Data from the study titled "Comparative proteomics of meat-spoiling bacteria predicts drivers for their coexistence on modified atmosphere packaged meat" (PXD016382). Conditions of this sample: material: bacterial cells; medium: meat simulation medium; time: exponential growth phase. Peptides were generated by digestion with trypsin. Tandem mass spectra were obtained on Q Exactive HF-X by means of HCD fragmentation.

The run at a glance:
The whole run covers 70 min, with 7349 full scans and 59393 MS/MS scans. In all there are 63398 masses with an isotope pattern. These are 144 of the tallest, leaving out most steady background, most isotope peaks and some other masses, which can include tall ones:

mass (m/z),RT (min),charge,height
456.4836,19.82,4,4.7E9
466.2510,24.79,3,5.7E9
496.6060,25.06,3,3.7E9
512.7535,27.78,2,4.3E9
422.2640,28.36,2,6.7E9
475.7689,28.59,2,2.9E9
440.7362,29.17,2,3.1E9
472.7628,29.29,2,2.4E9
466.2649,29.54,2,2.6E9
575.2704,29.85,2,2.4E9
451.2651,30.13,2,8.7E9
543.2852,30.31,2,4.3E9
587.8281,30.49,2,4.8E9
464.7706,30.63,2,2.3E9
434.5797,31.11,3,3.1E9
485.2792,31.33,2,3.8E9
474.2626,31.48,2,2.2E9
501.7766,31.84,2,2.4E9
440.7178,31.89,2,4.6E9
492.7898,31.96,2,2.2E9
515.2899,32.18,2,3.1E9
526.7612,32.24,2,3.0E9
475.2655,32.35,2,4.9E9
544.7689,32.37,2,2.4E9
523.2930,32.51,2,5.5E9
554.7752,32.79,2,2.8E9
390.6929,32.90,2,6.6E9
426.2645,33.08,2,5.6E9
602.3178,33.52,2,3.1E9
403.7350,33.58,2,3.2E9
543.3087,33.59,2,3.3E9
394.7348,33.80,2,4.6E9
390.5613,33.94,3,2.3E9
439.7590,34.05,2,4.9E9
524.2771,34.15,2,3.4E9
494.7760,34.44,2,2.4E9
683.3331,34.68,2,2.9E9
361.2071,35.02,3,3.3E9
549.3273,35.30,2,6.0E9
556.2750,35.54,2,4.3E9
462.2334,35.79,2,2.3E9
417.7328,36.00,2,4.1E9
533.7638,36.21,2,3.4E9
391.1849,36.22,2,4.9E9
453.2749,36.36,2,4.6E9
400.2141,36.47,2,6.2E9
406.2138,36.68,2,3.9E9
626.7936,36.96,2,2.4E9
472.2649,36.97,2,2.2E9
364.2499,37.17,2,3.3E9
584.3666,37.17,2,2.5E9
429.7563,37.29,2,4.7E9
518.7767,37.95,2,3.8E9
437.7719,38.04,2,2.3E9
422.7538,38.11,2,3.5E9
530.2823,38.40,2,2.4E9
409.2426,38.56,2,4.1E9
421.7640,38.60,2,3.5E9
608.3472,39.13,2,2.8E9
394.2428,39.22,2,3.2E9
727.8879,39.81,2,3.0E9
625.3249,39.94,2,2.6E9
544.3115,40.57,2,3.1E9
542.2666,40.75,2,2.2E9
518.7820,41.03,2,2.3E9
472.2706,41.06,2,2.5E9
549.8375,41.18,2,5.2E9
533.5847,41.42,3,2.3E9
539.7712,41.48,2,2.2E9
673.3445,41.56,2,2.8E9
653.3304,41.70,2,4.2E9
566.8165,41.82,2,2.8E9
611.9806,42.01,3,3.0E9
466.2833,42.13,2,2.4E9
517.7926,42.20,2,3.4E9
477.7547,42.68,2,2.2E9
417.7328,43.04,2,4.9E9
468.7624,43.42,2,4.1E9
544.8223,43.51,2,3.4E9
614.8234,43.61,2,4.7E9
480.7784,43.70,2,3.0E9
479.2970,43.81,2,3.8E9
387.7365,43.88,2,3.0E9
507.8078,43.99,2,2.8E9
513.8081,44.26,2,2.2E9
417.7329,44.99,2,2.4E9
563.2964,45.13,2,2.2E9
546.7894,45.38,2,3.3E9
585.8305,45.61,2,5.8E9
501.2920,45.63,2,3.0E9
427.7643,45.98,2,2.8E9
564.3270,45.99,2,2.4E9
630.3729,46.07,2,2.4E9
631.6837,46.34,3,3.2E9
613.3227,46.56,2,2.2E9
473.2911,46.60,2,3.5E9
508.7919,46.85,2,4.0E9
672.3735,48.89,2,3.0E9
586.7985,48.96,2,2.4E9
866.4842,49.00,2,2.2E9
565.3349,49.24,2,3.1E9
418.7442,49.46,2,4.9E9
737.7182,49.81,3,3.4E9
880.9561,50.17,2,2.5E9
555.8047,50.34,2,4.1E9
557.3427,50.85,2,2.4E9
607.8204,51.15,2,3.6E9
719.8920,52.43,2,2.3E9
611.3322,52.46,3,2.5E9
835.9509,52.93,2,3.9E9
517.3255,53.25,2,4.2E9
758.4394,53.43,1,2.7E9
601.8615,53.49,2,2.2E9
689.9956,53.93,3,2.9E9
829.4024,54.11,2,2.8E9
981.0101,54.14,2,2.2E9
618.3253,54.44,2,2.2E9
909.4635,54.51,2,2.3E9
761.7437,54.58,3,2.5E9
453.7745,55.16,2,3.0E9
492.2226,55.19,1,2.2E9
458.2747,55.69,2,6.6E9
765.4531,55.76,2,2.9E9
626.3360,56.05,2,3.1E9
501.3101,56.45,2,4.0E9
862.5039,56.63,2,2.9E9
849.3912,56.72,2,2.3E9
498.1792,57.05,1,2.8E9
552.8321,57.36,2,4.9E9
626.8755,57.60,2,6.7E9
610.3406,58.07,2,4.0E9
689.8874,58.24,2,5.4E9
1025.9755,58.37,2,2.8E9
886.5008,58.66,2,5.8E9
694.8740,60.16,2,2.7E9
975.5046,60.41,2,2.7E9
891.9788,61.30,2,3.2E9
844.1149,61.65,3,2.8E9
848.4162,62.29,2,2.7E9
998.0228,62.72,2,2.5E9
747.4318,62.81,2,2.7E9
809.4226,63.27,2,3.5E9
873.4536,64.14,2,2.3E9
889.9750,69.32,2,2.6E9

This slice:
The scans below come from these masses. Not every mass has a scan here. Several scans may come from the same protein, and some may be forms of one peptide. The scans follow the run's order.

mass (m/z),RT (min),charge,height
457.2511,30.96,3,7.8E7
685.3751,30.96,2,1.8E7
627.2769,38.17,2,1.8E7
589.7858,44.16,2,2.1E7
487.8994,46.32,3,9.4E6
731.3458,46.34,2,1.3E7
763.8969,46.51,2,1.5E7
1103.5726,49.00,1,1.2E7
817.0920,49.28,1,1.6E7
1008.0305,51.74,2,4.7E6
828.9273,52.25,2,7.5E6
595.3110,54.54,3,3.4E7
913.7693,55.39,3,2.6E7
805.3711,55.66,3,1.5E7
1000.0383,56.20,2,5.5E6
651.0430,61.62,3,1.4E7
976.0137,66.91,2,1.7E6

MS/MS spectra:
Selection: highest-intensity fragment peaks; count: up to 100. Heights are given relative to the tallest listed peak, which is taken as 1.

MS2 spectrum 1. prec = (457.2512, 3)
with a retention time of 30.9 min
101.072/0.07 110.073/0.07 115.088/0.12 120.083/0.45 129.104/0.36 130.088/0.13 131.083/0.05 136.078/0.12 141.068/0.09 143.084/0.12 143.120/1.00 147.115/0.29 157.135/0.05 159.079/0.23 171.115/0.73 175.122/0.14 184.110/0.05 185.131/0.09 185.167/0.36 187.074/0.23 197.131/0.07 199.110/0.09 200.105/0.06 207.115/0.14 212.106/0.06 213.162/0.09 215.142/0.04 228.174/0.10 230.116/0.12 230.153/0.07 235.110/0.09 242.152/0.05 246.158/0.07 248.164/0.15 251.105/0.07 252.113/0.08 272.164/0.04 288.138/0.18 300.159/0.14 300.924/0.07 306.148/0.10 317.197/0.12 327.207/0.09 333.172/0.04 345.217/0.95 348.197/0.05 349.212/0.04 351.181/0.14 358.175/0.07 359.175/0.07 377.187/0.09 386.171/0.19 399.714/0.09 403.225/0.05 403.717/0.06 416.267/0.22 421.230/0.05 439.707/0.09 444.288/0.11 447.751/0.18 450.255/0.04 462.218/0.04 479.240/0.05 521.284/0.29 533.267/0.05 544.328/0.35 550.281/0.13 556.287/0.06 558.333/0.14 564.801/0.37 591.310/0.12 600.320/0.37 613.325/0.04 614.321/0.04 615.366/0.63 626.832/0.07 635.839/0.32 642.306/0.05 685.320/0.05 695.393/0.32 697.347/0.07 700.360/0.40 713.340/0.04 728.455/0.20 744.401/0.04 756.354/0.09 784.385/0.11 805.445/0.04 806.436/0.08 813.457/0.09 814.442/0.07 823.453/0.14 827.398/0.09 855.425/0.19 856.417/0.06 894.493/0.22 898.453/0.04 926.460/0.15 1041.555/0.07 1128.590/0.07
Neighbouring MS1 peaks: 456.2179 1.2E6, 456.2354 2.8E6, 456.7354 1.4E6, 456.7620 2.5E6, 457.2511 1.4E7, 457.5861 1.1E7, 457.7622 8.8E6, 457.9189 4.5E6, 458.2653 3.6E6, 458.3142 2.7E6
Annotated peaks: 147.12 (y1 +K) | 248.16 (y2 +T) | 345.22 (y3 +P) | 444.29 (y4 +V) | 558.33 (y5 +N) | 695.39 (y6 +H) | 348.20 (y6 2+) | 823.45 (y7 +Q) | 894.49 (y8 +A) | 447.75 (y8 2+) | 1041.56 (y9 +F) | 521.28 (y9 2+) | 1128.59 (y10 +S) | 564.80 (y10 2+) | 600.32 (y11 2+ +A) | 635.84 (y12 2+ +A) | 171.12 (b2 +VA) | 242.15 (b3 +A) | 926.46 (b9) | 129.10 (y1-H2O) | 130.09 (y1-NH3) | 230.15 (y2-H2O) | 327.21 (y3-H2O) | 805.45 (y7-H2O) | 403.23 (y7-H2O 2+) | 403.72 (y7-NH3 2+) | 556.29 (y10-NH3 2+) | 591.31 (y11-H2O 2+) | 626.83 (y12-H2O 2+) | 143.12 (a2) | 115.09 (AA-CO internal) | 131.08 (AS-CO internal) | 141.07 (AS-H2O internal) | 143.08 (AA internal) | 159.08 (AS internal) | 197.13 (VP internal) | 199.11 (PT internal) | 200.11 (AQ internal) | 207.12 (SF-CO internal) | 212.11 (AAS-H2O internal) | 230.12 (AAS internal) | 235.11 (SF internal) | 252.11 (HN internal) | 288.14 (ASF-H2O internal) | 306.15 (ASF internal) | 351.18 (HNV internal) | 377.19 (AASF internal) | 479.24 (QHNV internal) | 101.07 (Q immonium) | 110.07 (H immonium) | 120.08 (F immonium)
Assignment: VAASFAQHNVPTK 99%
From: Ribonucleoside-diphosphate reductase (nrdE, A0A9Q3XV17)
Probably co-isolated: GEIAQVAAR (2+), giving 175.12 (y1) | 187.07 (b2) | 246.16 (y2) | 300.16 (b3) | 317.20 (y3) | 416.27 (y4) | 544.33 (y5) | 615.37 (y6) | 728.46 (y7)

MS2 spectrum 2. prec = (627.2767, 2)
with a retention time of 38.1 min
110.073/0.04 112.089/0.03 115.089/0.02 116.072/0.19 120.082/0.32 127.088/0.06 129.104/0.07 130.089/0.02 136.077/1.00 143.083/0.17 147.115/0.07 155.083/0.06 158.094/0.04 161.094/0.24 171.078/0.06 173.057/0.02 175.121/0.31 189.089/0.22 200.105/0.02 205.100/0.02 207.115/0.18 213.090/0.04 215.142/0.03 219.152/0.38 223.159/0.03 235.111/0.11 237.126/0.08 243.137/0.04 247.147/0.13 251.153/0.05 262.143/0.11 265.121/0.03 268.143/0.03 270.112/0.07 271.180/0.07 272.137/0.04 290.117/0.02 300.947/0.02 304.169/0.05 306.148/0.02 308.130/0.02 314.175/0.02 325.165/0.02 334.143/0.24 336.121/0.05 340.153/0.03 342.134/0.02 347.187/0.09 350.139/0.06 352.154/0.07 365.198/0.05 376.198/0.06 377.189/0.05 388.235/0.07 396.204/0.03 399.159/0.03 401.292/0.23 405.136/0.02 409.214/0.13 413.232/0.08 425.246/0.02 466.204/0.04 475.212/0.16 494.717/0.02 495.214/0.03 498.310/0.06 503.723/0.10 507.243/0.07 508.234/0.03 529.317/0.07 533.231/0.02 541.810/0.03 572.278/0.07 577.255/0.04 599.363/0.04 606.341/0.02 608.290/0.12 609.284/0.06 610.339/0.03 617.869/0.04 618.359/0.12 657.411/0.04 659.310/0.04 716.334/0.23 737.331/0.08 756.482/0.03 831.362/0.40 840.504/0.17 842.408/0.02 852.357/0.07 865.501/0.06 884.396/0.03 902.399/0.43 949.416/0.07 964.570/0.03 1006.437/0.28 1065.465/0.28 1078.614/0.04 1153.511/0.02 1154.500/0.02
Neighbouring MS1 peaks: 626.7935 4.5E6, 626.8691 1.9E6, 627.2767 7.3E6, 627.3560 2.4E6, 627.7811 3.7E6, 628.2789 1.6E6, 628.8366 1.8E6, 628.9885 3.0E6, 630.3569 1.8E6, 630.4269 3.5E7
Annotated peaks: 147.12 (y1 +K) | 262.14 (y2 +D) | 409.21 (y3 +F) | 572.28 (y4 +Y) | 659.31 (y5 +S) | 716.33 (y6 +G) | 831.36 (y7 +D) | 902.40 (y8 +A) | 1065.47 (y9 +Y) | 533.23 (y9 2+) | 189.09 (b2 +ST) | 352.15 (b3 +Y) | 129.10 (y1-H2O) | 130.09 (y1-NH3) | 884.40 (y8-H2O) | 171.08 (b2-H2O) | 334.14 (b3-H2O) | 161.09 (a2) | 173.06 (DG internal) | 207.12 (YA-CO internal) | 235.11 (YA internal) | 237.13 (TY-CO internal) | 265.12 (TY internal) | 290.12 (GSY-H2O internal) | 308.13 (GSY internal) | 350.14 (YAD internal) | 120.08 (F immonium) | 136.08 (Y immonium)
Assignment: STYADGSYFDK 99%
From: Ribonucleoside-diphosphate reductase (nrdE, A0A9Q3XV17)
Probably co-isolated: VFGPDETMSNR (2+), giving 175.12 (y1) | 247.15 (b2) | 304.17 (b3) | 376.20 (y3) | 507.24 (y4) | 608.29 (y5) | 737.33 (y6) | 852.36 (y7) | 949.42 (y8) | 1006.44 (y9) | 1153.51 (y10)

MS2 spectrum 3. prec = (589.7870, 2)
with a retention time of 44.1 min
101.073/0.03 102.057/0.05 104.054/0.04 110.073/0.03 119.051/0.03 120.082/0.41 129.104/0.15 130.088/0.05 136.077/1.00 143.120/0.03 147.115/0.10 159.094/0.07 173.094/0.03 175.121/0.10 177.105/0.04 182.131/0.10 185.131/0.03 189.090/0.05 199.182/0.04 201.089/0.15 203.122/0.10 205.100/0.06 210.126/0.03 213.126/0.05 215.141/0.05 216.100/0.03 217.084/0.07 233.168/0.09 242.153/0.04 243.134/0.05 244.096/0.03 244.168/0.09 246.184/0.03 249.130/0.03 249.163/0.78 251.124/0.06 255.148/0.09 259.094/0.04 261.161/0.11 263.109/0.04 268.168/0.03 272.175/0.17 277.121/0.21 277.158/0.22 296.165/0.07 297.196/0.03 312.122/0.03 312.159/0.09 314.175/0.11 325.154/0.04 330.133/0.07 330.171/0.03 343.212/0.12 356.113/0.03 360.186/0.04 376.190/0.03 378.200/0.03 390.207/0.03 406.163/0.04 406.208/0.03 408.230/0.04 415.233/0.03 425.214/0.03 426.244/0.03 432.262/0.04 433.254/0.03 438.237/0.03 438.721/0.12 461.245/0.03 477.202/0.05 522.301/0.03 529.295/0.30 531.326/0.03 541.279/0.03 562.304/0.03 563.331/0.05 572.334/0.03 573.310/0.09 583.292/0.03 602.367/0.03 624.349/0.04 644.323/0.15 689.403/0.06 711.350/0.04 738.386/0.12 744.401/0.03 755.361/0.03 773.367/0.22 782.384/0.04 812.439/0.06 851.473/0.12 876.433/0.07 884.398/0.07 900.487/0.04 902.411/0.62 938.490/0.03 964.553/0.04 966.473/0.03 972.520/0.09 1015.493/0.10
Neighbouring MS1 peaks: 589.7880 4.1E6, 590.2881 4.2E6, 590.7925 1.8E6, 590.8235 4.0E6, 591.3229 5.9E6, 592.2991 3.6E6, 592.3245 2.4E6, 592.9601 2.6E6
Annotated peaks: 175.12 (y1 +R) | 272.18 (y2 +P) | 343.21 (y3 +A) | 529.30 (y4 +W) | 644.32 (y5 +D) | 773.37 (y6 +E) | 902.41 (y7 +E) | 1015.49 (y8 +L) | 277.16 (b2 +YL) | 255.15 (y2-NH3) | 755.36 (y6-H2O) | 884.40 (y7-H2O) | 249.16 (a2) | 259.09 (EE internal) | 102.06 (E immonium) | 136.08 (Y immonium) | 159.09 (W immonium)
Assignment: YLEEDWAPR 99%
From: Ribonucleoside-diphosphate reductase (nrdE, A0A9Q3XV17)

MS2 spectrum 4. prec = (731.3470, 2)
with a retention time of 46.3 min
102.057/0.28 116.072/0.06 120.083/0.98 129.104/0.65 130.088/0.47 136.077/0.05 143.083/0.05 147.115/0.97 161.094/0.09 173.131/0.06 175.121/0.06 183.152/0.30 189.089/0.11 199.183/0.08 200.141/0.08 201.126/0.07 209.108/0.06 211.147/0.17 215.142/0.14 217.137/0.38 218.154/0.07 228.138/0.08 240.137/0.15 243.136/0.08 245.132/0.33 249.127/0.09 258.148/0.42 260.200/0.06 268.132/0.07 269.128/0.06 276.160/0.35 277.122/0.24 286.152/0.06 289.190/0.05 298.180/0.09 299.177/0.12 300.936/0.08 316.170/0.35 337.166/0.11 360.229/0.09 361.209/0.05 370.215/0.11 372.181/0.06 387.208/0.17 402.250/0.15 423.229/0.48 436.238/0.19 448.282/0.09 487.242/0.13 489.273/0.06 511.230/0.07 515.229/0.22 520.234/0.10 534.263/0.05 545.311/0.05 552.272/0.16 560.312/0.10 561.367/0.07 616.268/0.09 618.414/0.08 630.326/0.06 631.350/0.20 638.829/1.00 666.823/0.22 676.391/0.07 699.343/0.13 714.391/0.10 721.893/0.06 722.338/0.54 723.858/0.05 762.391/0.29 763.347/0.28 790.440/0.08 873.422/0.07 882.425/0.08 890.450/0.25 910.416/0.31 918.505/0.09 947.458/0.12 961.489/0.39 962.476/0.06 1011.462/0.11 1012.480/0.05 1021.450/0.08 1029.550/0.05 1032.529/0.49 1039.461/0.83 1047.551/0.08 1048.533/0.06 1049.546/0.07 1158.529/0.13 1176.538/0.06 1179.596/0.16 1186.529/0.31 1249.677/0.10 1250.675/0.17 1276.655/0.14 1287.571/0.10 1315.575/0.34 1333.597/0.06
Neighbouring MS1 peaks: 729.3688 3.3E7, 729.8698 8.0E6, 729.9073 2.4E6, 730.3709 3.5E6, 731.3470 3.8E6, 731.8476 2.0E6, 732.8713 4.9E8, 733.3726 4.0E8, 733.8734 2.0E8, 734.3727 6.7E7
Annotated peaks: 147.12 (y1 +K) | 276.16 (y2 +E) | 423.23 (y3 +F) | 552.27 (y4 +E) | 699.34 (y5 +F) | 947.46 (y7 +TF) | 1176.54 (y9 +ND) | 666.82 (y10 2+ +R) | 286.15 (b2 +ER) | 515.23 (b4 +ND) | 763.35 (b6 +TF) | 910.42 (b7 +F) | 1039.46 (b8 +E) | 520.23 (b8 2+) | 1186.53 (b9 +F) | 1315.58 (b10 +E) | 129.10 (y1-H2O) | 130.09 (y1-NH3) | 258.15 (y2-H2O) | 534.26 (y4-H2O) | 1158.53 (y9-H2O) | 269.13 (b2-NH3) | 1021.45 (b8-H2O) | 511.23 (b8-H2O 2+) | 102.06 (a1) | 882.43 (a7) | 1011.46 (a8) | 1287.57 (a10) | 722.34 (precursor-H2O 2+) | 249.13 (TF internal) | 277.12 (FE internal) | 120.08 (F immonium)
Assignment: ERNDTFFEFEK 99%
From: Ribonucleoside-diphosphate reductase (nrdE, A0A9Q3XV17)

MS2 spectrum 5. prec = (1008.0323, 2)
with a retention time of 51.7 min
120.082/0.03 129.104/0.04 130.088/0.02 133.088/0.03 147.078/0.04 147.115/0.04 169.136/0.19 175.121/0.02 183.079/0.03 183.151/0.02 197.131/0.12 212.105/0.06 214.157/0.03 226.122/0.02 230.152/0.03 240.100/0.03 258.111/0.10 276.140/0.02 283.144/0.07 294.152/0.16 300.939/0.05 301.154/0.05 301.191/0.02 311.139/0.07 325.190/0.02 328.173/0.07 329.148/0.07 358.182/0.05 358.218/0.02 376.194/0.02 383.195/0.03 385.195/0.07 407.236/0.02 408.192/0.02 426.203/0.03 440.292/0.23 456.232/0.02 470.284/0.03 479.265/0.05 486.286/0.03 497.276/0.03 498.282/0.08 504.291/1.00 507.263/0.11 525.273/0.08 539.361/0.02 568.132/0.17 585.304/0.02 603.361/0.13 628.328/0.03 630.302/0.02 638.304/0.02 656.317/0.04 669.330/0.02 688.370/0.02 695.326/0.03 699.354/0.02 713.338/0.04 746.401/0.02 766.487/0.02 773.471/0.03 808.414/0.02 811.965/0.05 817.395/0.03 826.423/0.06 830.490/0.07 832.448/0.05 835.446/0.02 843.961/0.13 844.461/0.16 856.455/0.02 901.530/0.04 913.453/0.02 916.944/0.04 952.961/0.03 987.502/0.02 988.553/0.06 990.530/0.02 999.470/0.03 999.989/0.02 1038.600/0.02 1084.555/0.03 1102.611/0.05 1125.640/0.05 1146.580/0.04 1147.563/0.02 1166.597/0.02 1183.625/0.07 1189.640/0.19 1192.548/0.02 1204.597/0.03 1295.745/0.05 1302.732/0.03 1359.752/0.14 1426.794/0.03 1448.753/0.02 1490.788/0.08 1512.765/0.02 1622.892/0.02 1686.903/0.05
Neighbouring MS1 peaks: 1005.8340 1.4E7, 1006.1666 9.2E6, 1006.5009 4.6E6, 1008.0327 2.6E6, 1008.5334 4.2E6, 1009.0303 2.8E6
Annotated peaks: 147.12 (y1 +K) | 294.15 (y2 +M[Oxidation]) | 407.24 (y3 +I) | 504.29 (y4 +P) | 603.36 (y5 +V) | 773.47 (y7 +GI) | 830.49 (y8 +G) | 901.53 (y9 +A) | 988.55 (y10 +S) | 1102.61 (y11 +N) | 1189.64 (y12 +S) | 1302.73 (y13 +I) | 1359.75 (y14 +G) | 1490.79 (y15 +M) | 1686.90 (y17 +PV) | 843.96 (y17 2+) | 258.11 (b3 +EAG) | 329.15 (b4 +A) | 426.20 (b5 +P) | 525.27 (b6 +V) | 656.32 (b7 +M) | 713.34 (b8 +G) | 826.42 (b9 +I) | 913.45 (b10 +S) | 129.10 (y1-H2O) | 130.09 (y1-NH3) | 230.15 (y2-CH4SO) | 276.14 (y2-H2O) | 440.29 (y4-CH4SO) | 539.36 (y5-CH4SO) | 766.49 (y8-CH4SO) | 1125.64 (y12-CH4SO) | 1295.75 (y14-CH4SO) | 1426.79 (y15-CH4SO) | 811.97 (y17-CH4SO 2+) | 835.45 (y17-NH3 2+) | 183.08 (b2-H2O) | 240.10 (b3-H2O) | 311.14 (b4-H2O) | 408.19 (b5-H2O) | 507.26 (b6-H2O) | 638.30 (b7-H2O) | 695.33 (b8-H2O) | 808.41 (b9-H2O) | 301.15 (a4) | 497.28 (a6) | 169.14 (PV-CO internal) | 197.13 (PV internal) | 226.12 (GAP internal) | 325.19 (GAPV internal) | 328.17 (PVM internal) | 358.18 (PIM[Oxidation] internal) | 385.20 (PVMG internal) | 498.28 (PVMGI internal) | 844.46 (y17 2+ iso1)
Assignment: EAGAPVMGISNSAGGIVPIM[Oxidation]K 99%
From: Ribonucleoside-diphosphate reductase (nrdE, A0A9Q3XV17)

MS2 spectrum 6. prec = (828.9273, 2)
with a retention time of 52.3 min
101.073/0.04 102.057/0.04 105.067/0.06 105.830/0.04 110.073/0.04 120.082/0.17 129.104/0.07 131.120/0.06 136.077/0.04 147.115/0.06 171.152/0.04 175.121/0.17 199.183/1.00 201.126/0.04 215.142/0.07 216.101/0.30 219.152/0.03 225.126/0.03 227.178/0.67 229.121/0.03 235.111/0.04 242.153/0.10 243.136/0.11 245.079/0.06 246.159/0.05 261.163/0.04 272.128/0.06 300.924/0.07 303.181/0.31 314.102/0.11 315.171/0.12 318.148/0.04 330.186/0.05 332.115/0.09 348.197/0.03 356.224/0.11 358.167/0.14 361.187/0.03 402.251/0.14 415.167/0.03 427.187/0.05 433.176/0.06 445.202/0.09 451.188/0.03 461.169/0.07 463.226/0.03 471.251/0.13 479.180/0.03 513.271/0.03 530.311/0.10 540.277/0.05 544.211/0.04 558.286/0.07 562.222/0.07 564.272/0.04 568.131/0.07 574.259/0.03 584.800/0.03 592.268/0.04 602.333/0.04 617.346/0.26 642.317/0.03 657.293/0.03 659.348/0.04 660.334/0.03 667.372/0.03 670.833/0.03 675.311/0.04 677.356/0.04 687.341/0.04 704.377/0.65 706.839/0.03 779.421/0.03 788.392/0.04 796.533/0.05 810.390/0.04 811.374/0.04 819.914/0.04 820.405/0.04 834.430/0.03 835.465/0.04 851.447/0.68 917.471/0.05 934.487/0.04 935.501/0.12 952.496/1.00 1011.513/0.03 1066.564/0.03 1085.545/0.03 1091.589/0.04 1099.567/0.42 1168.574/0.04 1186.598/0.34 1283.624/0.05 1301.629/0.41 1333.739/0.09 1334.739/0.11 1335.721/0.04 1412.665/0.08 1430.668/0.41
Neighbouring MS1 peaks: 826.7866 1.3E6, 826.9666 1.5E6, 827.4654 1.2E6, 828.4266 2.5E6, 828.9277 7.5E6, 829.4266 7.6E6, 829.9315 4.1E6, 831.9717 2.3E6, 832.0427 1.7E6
Annotated peaks: 175.12 (y1 +R) | 246.16 (y2 +A) | 303.18 (y3 +G) | 402.25 (y4 +V) | 530.31 (y5 +Q) | 617.35 (y6 +S) | 704.38 (y7 +S) | 851.45 (y8 +F) | 952.50 (y9 +T) | 1099.57 (y10 +F) | 1186.60 (y11 +S) | 1301.63 (y12 +D) | 1430.67 (y13 +E) | 227.18 (b2 +LL) | 356.22 (b3 +E) | 471.25 (b4 +D) | 558.29 (b5 +S) | 934.49 (y9-H2O) | 584.80 (y11-H2O 2+) | 1283.62 (y12-H2O) | 642.32 (y12-H2O 2+) | 1412.67 (y13-H2O) | 706.84 (y13-H2O 2+) | 540.28 (b5-H2O) | 687.34 (b6-H2O) | 788.39 (b7-H2O) | 199.18 (a2) | 819.91 (precursor-H2O 2+) | 820.41 (precursor-NH3 2+) | 215.14 (LE-CO internal) | 216.10 (SQ internal) | 225.13 (LE-H2O internal) | 235.11 (SF internal) | 243.14 (LE internal) | 245.08 (ED internal) | 314.10 (EDS-H2O internal) | 315.17 (SQV internal) | 332.12 (EDS internal) | 358.17 (LED internal) | 451.19 (DSFT internal) | 479.18 (EDSF internal) | 101.07 (Q immonium) | 102.06 (E immonium) | 120.08 (F immonium)
Assignment: LLEDSFTFSSQVGAR 99%
From: Ribonucleoside-diphosphate reductase (nrdE, A0A9Q3XV17)

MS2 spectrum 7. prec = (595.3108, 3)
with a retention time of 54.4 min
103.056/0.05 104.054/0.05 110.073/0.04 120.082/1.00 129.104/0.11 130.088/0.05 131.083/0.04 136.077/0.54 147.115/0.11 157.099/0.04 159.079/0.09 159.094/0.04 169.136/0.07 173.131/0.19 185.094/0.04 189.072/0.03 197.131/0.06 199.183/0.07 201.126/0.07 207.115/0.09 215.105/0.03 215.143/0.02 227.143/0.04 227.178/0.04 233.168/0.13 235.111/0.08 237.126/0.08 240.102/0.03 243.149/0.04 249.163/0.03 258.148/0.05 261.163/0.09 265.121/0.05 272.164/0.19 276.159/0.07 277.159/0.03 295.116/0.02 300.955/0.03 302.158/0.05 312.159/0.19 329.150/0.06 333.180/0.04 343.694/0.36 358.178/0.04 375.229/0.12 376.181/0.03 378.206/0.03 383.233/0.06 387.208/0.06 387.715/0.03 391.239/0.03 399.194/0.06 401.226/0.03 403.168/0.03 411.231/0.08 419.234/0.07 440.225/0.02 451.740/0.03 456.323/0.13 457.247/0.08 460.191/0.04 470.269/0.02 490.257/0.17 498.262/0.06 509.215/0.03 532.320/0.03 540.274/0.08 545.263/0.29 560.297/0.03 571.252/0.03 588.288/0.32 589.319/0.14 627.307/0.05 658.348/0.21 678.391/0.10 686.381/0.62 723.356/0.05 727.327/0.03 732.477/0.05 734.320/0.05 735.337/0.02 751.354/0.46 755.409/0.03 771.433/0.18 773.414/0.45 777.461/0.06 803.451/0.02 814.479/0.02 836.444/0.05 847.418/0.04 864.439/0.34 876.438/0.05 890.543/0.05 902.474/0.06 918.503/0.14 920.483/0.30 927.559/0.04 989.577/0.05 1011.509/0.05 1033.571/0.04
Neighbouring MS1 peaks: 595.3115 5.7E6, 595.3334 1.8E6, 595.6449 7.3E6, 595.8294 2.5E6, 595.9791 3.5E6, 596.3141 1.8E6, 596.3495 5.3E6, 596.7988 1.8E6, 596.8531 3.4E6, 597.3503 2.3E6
Annotated peaks: 147.12 (y1 +K) | 276.16 (y2 +E) | 375.23 (y3 +V) | 490.26 (y4 +D) | 686.38 (y6 +PV) | 343.69 (y6 2+) | 773.41 (y7 +S) | 387.21 (y7 2+) | 920.48 (y8 +F) | 1033.57 (y9 +L) | 243.15 (b2 +KN) | 358.18 (b3 +D) | 457.25 (b4 +V) | 588.29 (b5 +M) | 751.35 (b6 +Y) | 376.18 (b6 2+) | 864.44 (b7 +L) | 1011.51 (b8 +F) | 129.10 (y1-H2O) | 130.09 (y1-NH3) | 258.15 (y2-H2O) | 755.41 (y7-H2O) | 378.21 (y7-H2O 2+) | 902.47 (y8-H2O) | 451.74 (y8-H2O 2+) | 734.32 (b6-NH3) | 847.42 (b7-NH3) | 560.30 (a5) | 723.36 (a6) | 836.44 (a7) | 157.10 (SP-CO internal) | 169.14 (PV-CO internal) | 185.09 (SP internal) | 197.13 (PV internal) | 207.12 (FS-CO internal) | 215.11 (DV internal) | 233.17 (LF-CO internal) | 235.11 (FS internal) | 249.16 (YL-CO internal) | 261.16 (LF internal) | 277.16 (YL internal) | 295.12 (MY internal) | 312.16 (PVD internal) | 329.15 (NDV internal) | 399.19 (SPVD internal) | 411.23 (PVDV internal) | 460.19 (NDVM internal) | 509.22 (DVMY internal) | 540.27 (PVDVE internal) | 104.05 (M immonium) | 120.08 (F immonium) | 136.08 (Y immonium)
Assignment: KNDVMYLFSPVDVEK 99%
From: Ribonucleoside-diphosphate reductase (nrdE, A0A9Q3XV17)

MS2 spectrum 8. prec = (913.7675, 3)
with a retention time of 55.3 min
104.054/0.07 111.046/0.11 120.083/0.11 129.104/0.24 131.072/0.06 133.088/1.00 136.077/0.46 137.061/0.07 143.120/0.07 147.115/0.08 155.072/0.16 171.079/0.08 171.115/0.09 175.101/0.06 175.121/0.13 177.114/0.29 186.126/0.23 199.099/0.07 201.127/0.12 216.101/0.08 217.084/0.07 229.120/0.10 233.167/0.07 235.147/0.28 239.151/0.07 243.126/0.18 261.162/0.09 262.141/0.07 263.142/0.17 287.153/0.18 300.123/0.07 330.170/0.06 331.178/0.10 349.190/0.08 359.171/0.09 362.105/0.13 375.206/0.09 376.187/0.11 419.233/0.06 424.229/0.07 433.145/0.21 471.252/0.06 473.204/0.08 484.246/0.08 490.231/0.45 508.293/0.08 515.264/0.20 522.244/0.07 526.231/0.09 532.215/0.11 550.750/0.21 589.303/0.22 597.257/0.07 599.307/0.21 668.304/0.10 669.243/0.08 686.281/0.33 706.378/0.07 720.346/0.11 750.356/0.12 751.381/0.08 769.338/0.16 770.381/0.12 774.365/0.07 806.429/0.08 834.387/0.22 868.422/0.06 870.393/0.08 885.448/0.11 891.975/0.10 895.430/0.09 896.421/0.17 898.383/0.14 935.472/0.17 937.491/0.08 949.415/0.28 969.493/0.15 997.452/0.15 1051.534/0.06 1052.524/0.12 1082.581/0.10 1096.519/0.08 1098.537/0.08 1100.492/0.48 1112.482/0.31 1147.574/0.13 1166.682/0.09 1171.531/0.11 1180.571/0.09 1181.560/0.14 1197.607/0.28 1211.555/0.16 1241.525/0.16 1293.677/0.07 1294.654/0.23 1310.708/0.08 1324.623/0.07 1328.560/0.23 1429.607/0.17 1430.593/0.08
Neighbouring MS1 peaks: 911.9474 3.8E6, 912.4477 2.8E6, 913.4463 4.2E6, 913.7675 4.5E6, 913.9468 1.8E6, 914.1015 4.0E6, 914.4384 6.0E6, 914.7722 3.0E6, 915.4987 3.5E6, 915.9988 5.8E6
Annotated peaks: 147.12 (y1 +K) | 262.14 (y2 +D) | 376.19 (y3 +N) | 490.23 (y4 +N) | 589.30 (y5 +V) | 720.35 (y6 +M) | 834.39 (y7 +N) | 949.42 (y8 +D) | 1112.48 (y9 +Y) | 1241.53 (y10 +E) | 1328.56 (y11 +S) | 1429.61 (y12 +T) | 263.14 (b2 +VY) | 806.43 (b7) | 969.49 (b8 +Y) | 1082.58 (b9 +I) | 1197.61 (b10 +D) | 599.31 (b10 2+) | 706.38 (b12 2+ +IT) | 129.10 (y1-H2O) | 473.20 (y4-NH3) | 1180.57 (b10-NH3) | 1293.68 (b11-NH3) | 235.15 (a2) | 330.17 (DIT internal) | 349.19 (YGK internal) | 522.24 (PFNY internal) | 750.36 (PFNYID internal) | 104.05 (M immonium) | 120.08 (F immonium) | 136.08 (Y immonium)
Assignment: VYGKPFNYIDITSEYDNMVNNDK 99%
From: Ribonucleoside-diphosphate reductase (nrdE, A0A9Q3XV17)
Probably co-isolated: GIETTLDVVEGM[Oxidation]QFDR (2+), giving 171.12 (b2) | 175.12 (y1) | 769.34 (y6) | 898.38 (y7) | 997.45 (y8) | 1096.52 (y9) | 1211.56 (y10)

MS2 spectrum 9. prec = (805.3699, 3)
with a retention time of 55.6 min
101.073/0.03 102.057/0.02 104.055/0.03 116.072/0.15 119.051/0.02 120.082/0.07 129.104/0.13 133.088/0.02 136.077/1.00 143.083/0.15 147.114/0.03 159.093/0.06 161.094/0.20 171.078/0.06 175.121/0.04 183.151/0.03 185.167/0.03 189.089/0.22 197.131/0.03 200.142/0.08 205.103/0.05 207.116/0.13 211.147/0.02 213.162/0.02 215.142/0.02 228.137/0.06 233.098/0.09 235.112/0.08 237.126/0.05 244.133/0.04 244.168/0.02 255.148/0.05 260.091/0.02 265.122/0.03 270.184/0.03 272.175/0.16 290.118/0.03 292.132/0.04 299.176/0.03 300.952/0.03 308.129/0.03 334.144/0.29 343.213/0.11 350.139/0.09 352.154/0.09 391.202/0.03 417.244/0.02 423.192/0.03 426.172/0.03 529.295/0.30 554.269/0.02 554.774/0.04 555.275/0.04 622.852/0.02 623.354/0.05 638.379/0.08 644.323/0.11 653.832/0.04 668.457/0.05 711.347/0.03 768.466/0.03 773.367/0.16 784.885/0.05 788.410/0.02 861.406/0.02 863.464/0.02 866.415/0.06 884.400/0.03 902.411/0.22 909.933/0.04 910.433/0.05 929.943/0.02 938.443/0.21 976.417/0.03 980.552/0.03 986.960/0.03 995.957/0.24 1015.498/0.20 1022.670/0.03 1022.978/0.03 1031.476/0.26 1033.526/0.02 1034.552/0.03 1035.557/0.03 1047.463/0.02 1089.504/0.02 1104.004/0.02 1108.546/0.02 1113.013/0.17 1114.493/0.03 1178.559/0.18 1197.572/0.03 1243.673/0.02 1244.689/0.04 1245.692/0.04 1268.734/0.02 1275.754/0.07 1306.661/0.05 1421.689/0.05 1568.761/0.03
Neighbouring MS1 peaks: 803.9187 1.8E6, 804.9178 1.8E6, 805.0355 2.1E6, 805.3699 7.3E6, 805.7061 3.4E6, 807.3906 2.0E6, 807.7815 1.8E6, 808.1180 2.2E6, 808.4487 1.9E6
Annotated peaks: 175.12 (y1 +R) | 272.18 (y2 +P) | 343.21 (y3 +A) | 529.30 (y4 +W) | 644.32 (y5 +D) | 773.37 (y6 +E) | 902.41 (y7 +E) | 1015.50 (y8 +L) | 1178.56 (y9 +Y) | 1306.66 (y10 +K) | 653.83 (y10 2+) | 1421.69 (y11 +D) | 711.35 (y11 2+) | 1568.76 (y12 +F) | 784.89 (y12 2+) | 866.42 (y13 2+ +Y) | 909.93 (y14 2+ +S) | 938.44 (y15 2+ +G) | 995.96 (y16 2+ +D) | 1031.48 (y17 2+ +A) | 1113.01 (y18 2+ +Y) | 189.09 (b2 +ST) | 352.15 (b3 +Y) | 423.19 (b4 +A) | 255.15 (y2-NH3) | 884.40 (y7-H2O) | 986.96 (y16-H2O 2+) | 1104.00 (y18-H2O 2+) | 171.08 (b2-H2O) | 334.14 (b3-H2O) | 161.09 (a2) | 207.12 (YA-CO internal) | 235.11 (YA internal) | 237.13 (TY-CO internal) | 244.13 (DK internal) | 260.09 (DGS internal) | 265.12 (TY internal) | 290.12 (GSY-H2O internal) | 308.13 (GSY internal) | 350.14 (YAD internal) | 391.20 (FDK internal) | 426.17 (YFD internal) | 554.27 (YFDK internal) | 102.06 (E immonium) | 120.08 (F immonium) | 136.08 (Y immonium) | 159.09 (W immonium) | 555.28 (YFDK internal iso1) | 910.43 (y14 2+ iso1)
Assignment: STYADGSYFDKYLEEDWAPR at M+1 99%
From: Ribonucleoside-diphosphate reductase (nrdE, A0A9Q3XV17)

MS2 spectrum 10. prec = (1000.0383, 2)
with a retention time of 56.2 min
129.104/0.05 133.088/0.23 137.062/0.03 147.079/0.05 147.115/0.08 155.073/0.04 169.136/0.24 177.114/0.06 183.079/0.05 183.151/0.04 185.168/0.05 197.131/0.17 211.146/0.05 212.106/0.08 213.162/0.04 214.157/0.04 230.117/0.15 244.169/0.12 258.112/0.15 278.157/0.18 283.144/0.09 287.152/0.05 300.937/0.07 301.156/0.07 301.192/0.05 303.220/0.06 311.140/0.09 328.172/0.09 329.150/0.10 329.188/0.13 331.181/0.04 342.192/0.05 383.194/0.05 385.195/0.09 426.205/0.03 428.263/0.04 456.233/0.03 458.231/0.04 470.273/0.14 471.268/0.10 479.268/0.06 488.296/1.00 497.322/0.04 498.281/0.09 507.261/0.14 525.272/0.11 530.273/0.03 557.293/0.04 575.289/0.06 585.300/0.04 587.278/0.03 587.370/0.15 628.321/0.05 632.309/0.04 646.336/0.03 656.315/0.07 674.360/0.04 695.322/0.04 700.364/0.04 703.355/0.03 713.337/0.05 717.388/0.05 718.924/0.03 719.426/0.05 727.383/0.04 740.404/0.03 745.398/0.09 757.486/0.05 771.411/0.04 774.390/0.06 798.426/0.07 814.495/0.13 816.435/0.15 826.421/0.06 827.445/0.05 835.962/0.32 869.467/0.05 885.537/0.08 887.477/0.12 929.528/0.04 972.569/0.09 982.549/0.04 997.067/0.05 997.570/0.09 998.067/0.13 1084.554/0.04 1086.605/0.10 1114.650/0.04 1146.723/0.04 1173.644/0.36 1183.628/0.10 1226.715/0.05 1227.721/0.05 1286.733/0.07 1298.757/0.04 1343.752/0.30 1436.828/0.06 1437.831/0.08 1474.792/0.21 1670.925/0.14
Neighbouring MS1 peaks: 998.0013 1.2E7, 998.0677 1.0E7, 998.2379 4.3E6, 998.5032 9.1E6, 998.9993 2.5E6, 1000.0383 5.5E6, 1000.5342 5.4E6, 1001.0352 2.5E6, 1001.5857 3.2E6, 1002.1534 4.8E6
Compared with scan 5, the neutral mass is about 15.99 Da lighter. The peaks in common include that scan's b3, b4, b5, b6, b7, b8, b9 and y1. Shifted by that mass: that scan's y2 to 278.16, y4 to 488.30, y5 to 587.37, y8 to 814.50, y9 to 885.54.
Annotated peaks: 147.12 (y1 +K) | 278.16 (y2 +M) | 488.30 (y4 +PI) | 587.37 (y5 +V) | 814.50 (y8 +GGI) | 885.54 (y9 +A) | 972.57 (y10 +S) | 1086.61 (y11 +N) | 1173.64 (y12 +S) | 1286.73 (y13 +I) | 1343.75 (y14 +G) | 1474.79 (y15 +M) | 1670.93 (y17 +PV) | 835.96 (y17 2+) | 258.11 (b3 +EAG) | 329.15 (b4 +A) | 426.21 (b5 +P) | 525.27 (b6 +V) | 656.32 (b7 +M) | 713.34 (b8 +G) | 826.42 (b9 +I) | 129.10 (y1-H2O) | 471.27 (y4-NH3) | 827.45 (y17-NH3 2+) | 183.08 (b2-H2O) | 311.14 (b4-H2O) | 507.26 (b6-H2O) | 695.32 (b8-H2O) | 230.12 (a3) | 301.16 (a4) | 628.32 (a7) | 798.43 (a9) | 169.14 (PV-CO internal) | 183.15 (PI-CO internal) | 185.17 (IV-CO internal) | 197.13 (PV internal) | 211.15 (PI internal) | 213.16 (IV internal) | 328.17 (PVM internal) | 342.19 (PIM internal) | 385.20 (PVMG internal) | 498.28 (PVMGI internal)
Assignment: EAGAPVMGISNSAGGIVPIMK 99%
From: Ribonucleoside-diphosphate reductase (nrdE, A0A9Q3XV17)

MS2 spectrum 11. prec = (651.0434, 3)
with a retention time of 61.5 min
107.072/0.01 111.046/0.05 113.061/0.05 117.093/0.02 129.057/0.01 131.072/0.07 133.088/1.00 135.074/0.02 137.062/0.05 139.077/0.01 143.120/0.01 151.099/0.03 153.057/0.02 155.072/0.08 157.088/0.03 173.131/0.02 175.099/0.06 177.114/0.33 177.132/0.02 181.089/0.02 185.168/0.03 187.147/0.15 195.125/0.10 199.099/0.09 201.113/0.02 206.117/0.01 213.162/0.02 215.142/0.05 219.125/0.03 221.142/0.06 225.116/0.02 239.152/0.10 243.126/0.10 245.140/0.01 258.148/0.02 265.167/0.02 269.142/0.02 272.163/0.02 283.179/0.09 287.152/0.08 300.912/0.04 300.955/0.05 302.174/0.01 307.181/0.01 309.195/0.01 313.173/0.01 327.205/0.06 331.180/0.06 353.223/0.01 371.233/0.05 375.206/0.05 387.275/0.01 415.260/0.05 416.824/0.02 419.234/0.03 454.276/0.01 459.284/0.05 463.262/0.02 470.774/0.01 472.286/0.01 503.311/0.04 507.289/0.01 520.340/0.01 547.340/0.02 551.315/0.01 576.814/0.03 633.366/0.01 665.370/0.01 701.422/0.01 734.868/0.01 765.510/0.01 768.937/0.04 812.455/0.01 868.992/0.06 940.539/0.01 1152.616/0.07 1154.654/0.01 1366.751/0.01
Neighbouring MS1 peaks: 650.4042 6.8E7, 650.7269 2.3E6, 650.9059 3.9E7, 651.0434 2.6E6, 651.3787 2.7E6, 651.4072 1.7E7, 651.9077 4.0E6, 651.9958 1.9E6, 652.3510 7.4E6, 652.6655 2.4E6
Annotated peaks: 387.28 (y3 +LVR) | 665.37 (y5 +YD) | 940.54 (y7 +KF) | 470.77 (y7 2+) | 1152.62 (y9 +PD) | 576.81 (y9 2+) | 633.37 (y10 2+ +I) | 1366.75 (y11 +T) | 768.94 (y13 2+ +GL) | 868.99 (y15 2+ +SL) | 215.14 (b2 +TL) | 302.17 (b3 +S) | 415.26 (b4 +L) | 472.29 (b5 +G) | 454.28 (b5-H2O) | 187.15 (a2)
Assignment: TLSLGLTIPDKFYDLVR 90%
From: Ribonucleoside-diphosphate reductase (nrdE, A0A9Q3XV17)

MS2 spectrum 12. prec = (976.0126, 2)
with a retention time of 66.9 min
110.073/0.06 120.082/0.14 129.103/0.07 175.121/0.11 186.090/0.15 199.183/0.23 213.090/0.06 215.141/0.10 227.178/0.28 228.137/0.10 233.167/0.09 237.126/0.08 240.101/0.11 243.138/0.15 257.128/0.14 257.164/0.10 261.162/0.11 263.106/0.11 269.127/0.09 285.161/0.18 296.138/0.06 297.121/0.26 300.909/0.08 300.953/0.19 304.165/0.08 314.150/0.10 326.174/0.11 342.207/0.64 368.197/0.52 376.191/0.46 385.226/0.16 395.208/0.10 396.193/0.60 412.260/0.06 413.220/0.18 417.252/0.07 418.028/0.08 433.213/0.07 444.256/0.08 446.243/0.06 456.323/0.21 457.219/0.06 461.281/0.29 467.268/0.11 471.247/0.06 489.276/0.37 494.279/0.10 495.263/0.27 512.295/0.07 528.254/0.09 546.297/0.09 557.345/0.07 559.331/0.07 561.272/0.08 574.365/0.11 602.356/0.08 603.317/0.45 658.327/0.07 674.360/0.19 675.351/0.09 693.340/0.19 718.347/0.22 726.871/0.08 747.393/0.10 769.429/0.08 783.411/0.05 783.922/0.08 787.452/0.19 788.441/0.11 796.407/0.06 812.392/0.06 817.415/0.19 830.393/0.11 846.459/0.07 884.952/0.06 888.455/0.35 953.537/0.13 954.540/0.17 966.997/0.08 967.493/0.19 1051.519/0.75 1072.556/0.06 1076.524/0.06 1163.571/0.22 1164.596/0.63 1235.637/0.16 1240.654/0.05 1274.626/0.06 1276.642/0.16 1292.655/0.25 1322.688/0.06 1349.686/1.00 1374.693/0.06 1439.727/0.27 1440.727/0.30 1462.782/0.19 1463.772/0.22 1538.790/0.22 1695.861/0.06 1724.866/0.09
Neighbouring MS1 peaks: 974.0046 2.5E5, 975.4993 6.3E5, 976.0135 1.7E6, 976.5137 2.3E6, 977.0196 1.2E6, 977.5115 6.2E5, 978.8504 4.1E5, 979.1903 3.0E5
Annotated peaks: 237.13 (y2 +AF) | 693.34 (y6) | 830.39 (y7 +H) | 1076.52 (y9 +VF) | 1163.57 (y10 +S) | 1276.64 (y11 +L) | 1439.73 (y12 +Y) | 1538.79 (y13 +V) | 186.09 (b2 +QG) | 257.13 (b3 +A) | 314.15 (b4 +G) | 413.22 (b5 +V) | 512.30 (b6 +V) | 675.35 (b7 +Y) | 788.44 (b8 +L) | 812.39 (y7-H2O) | 240.10 (b3-NH3) | 296.14 (b4-H2O) | 297.12 (b4-NH3) | 395.21 (b5-H2O) | 396.19 (b5-NH3) | 494.28 (b6-H2O) | 495.26 (b6-NH3) | 658.33 (b7-NH3) | 1240.65 (b12-H2O) | 726.87 (b14-H2O 2+) | 783.41 (b15-H2O 2+) | 884.95 (b17-NH3 2+) | 385.23 (a5) | 967.00 (precursor-H2O 2+) | 967.49 (precursor-NH3 2+) | 228.14 (AGV internal) | 285.16 (GAGV internal) | 326.17 (PDI internal) | 457.22 (PDIM internal) | 528.25 (PDIMA internal) | 110.07 (H immonium) | 120.08 (F immonium) | 1440.73 (y12 iso1)
Assignment: QGAGVVYLSVFHPDIMAF 90%
From: Ribonucleoside-diphosphate reductase (nrdE, A0A9Q3XV17)

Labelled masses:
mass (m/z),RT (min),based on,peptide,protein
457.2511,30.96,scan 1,VAASFAQHNVPTK,nrdE
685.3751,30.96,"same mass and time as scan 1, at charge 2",VAASFAQHNVPTK,nrdE
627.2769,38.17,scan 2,STYADGSYFDK,nrdE
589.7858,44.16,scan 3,YLEEDWAPR,nrdE
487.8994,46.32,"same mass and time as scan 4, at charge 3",ERNDTFFEFEK,nrdE
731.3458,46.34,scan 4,ERNDTFFEFEK,nrdE
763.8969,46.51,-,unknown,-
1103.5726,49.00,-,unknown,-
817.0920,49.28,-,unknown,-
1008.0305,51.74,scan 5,EAGAPVMGISNSAGGIVPIM[Oxidation]K,nrdE
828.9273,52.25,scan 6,LLEDSFTFSSQVGAR,nrdE
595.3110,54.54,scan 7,KNDVMYLFSPVDVEK,nrdE
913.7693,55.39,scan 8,VYGKPFNYIDITSEYDNMVNNDK,nrdE
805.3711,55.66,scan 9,STYADGSYFDKYLEEDWAPR at M+1,nrdE
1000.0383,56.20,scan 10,EAGAPVMGISNSAGGIVPIMK,nrdE
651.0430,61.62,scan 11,TLSLGLTIPDKFYDLVR,nrdE
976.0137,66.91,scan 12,QGAGVVYLSVFHPDIMAF,nrdE

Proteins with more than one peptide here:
- Scans 1, 2, 3, 4, 5, 6, 7, 8, 9, 10, 11 and 12: 11 peptides of Ribonucleoside-diphosphate reductase (nrdE, A0A9Q3XV17). These scans cover residues 212-265, 281-335, 511-541 and 545-557 of its 723 residues.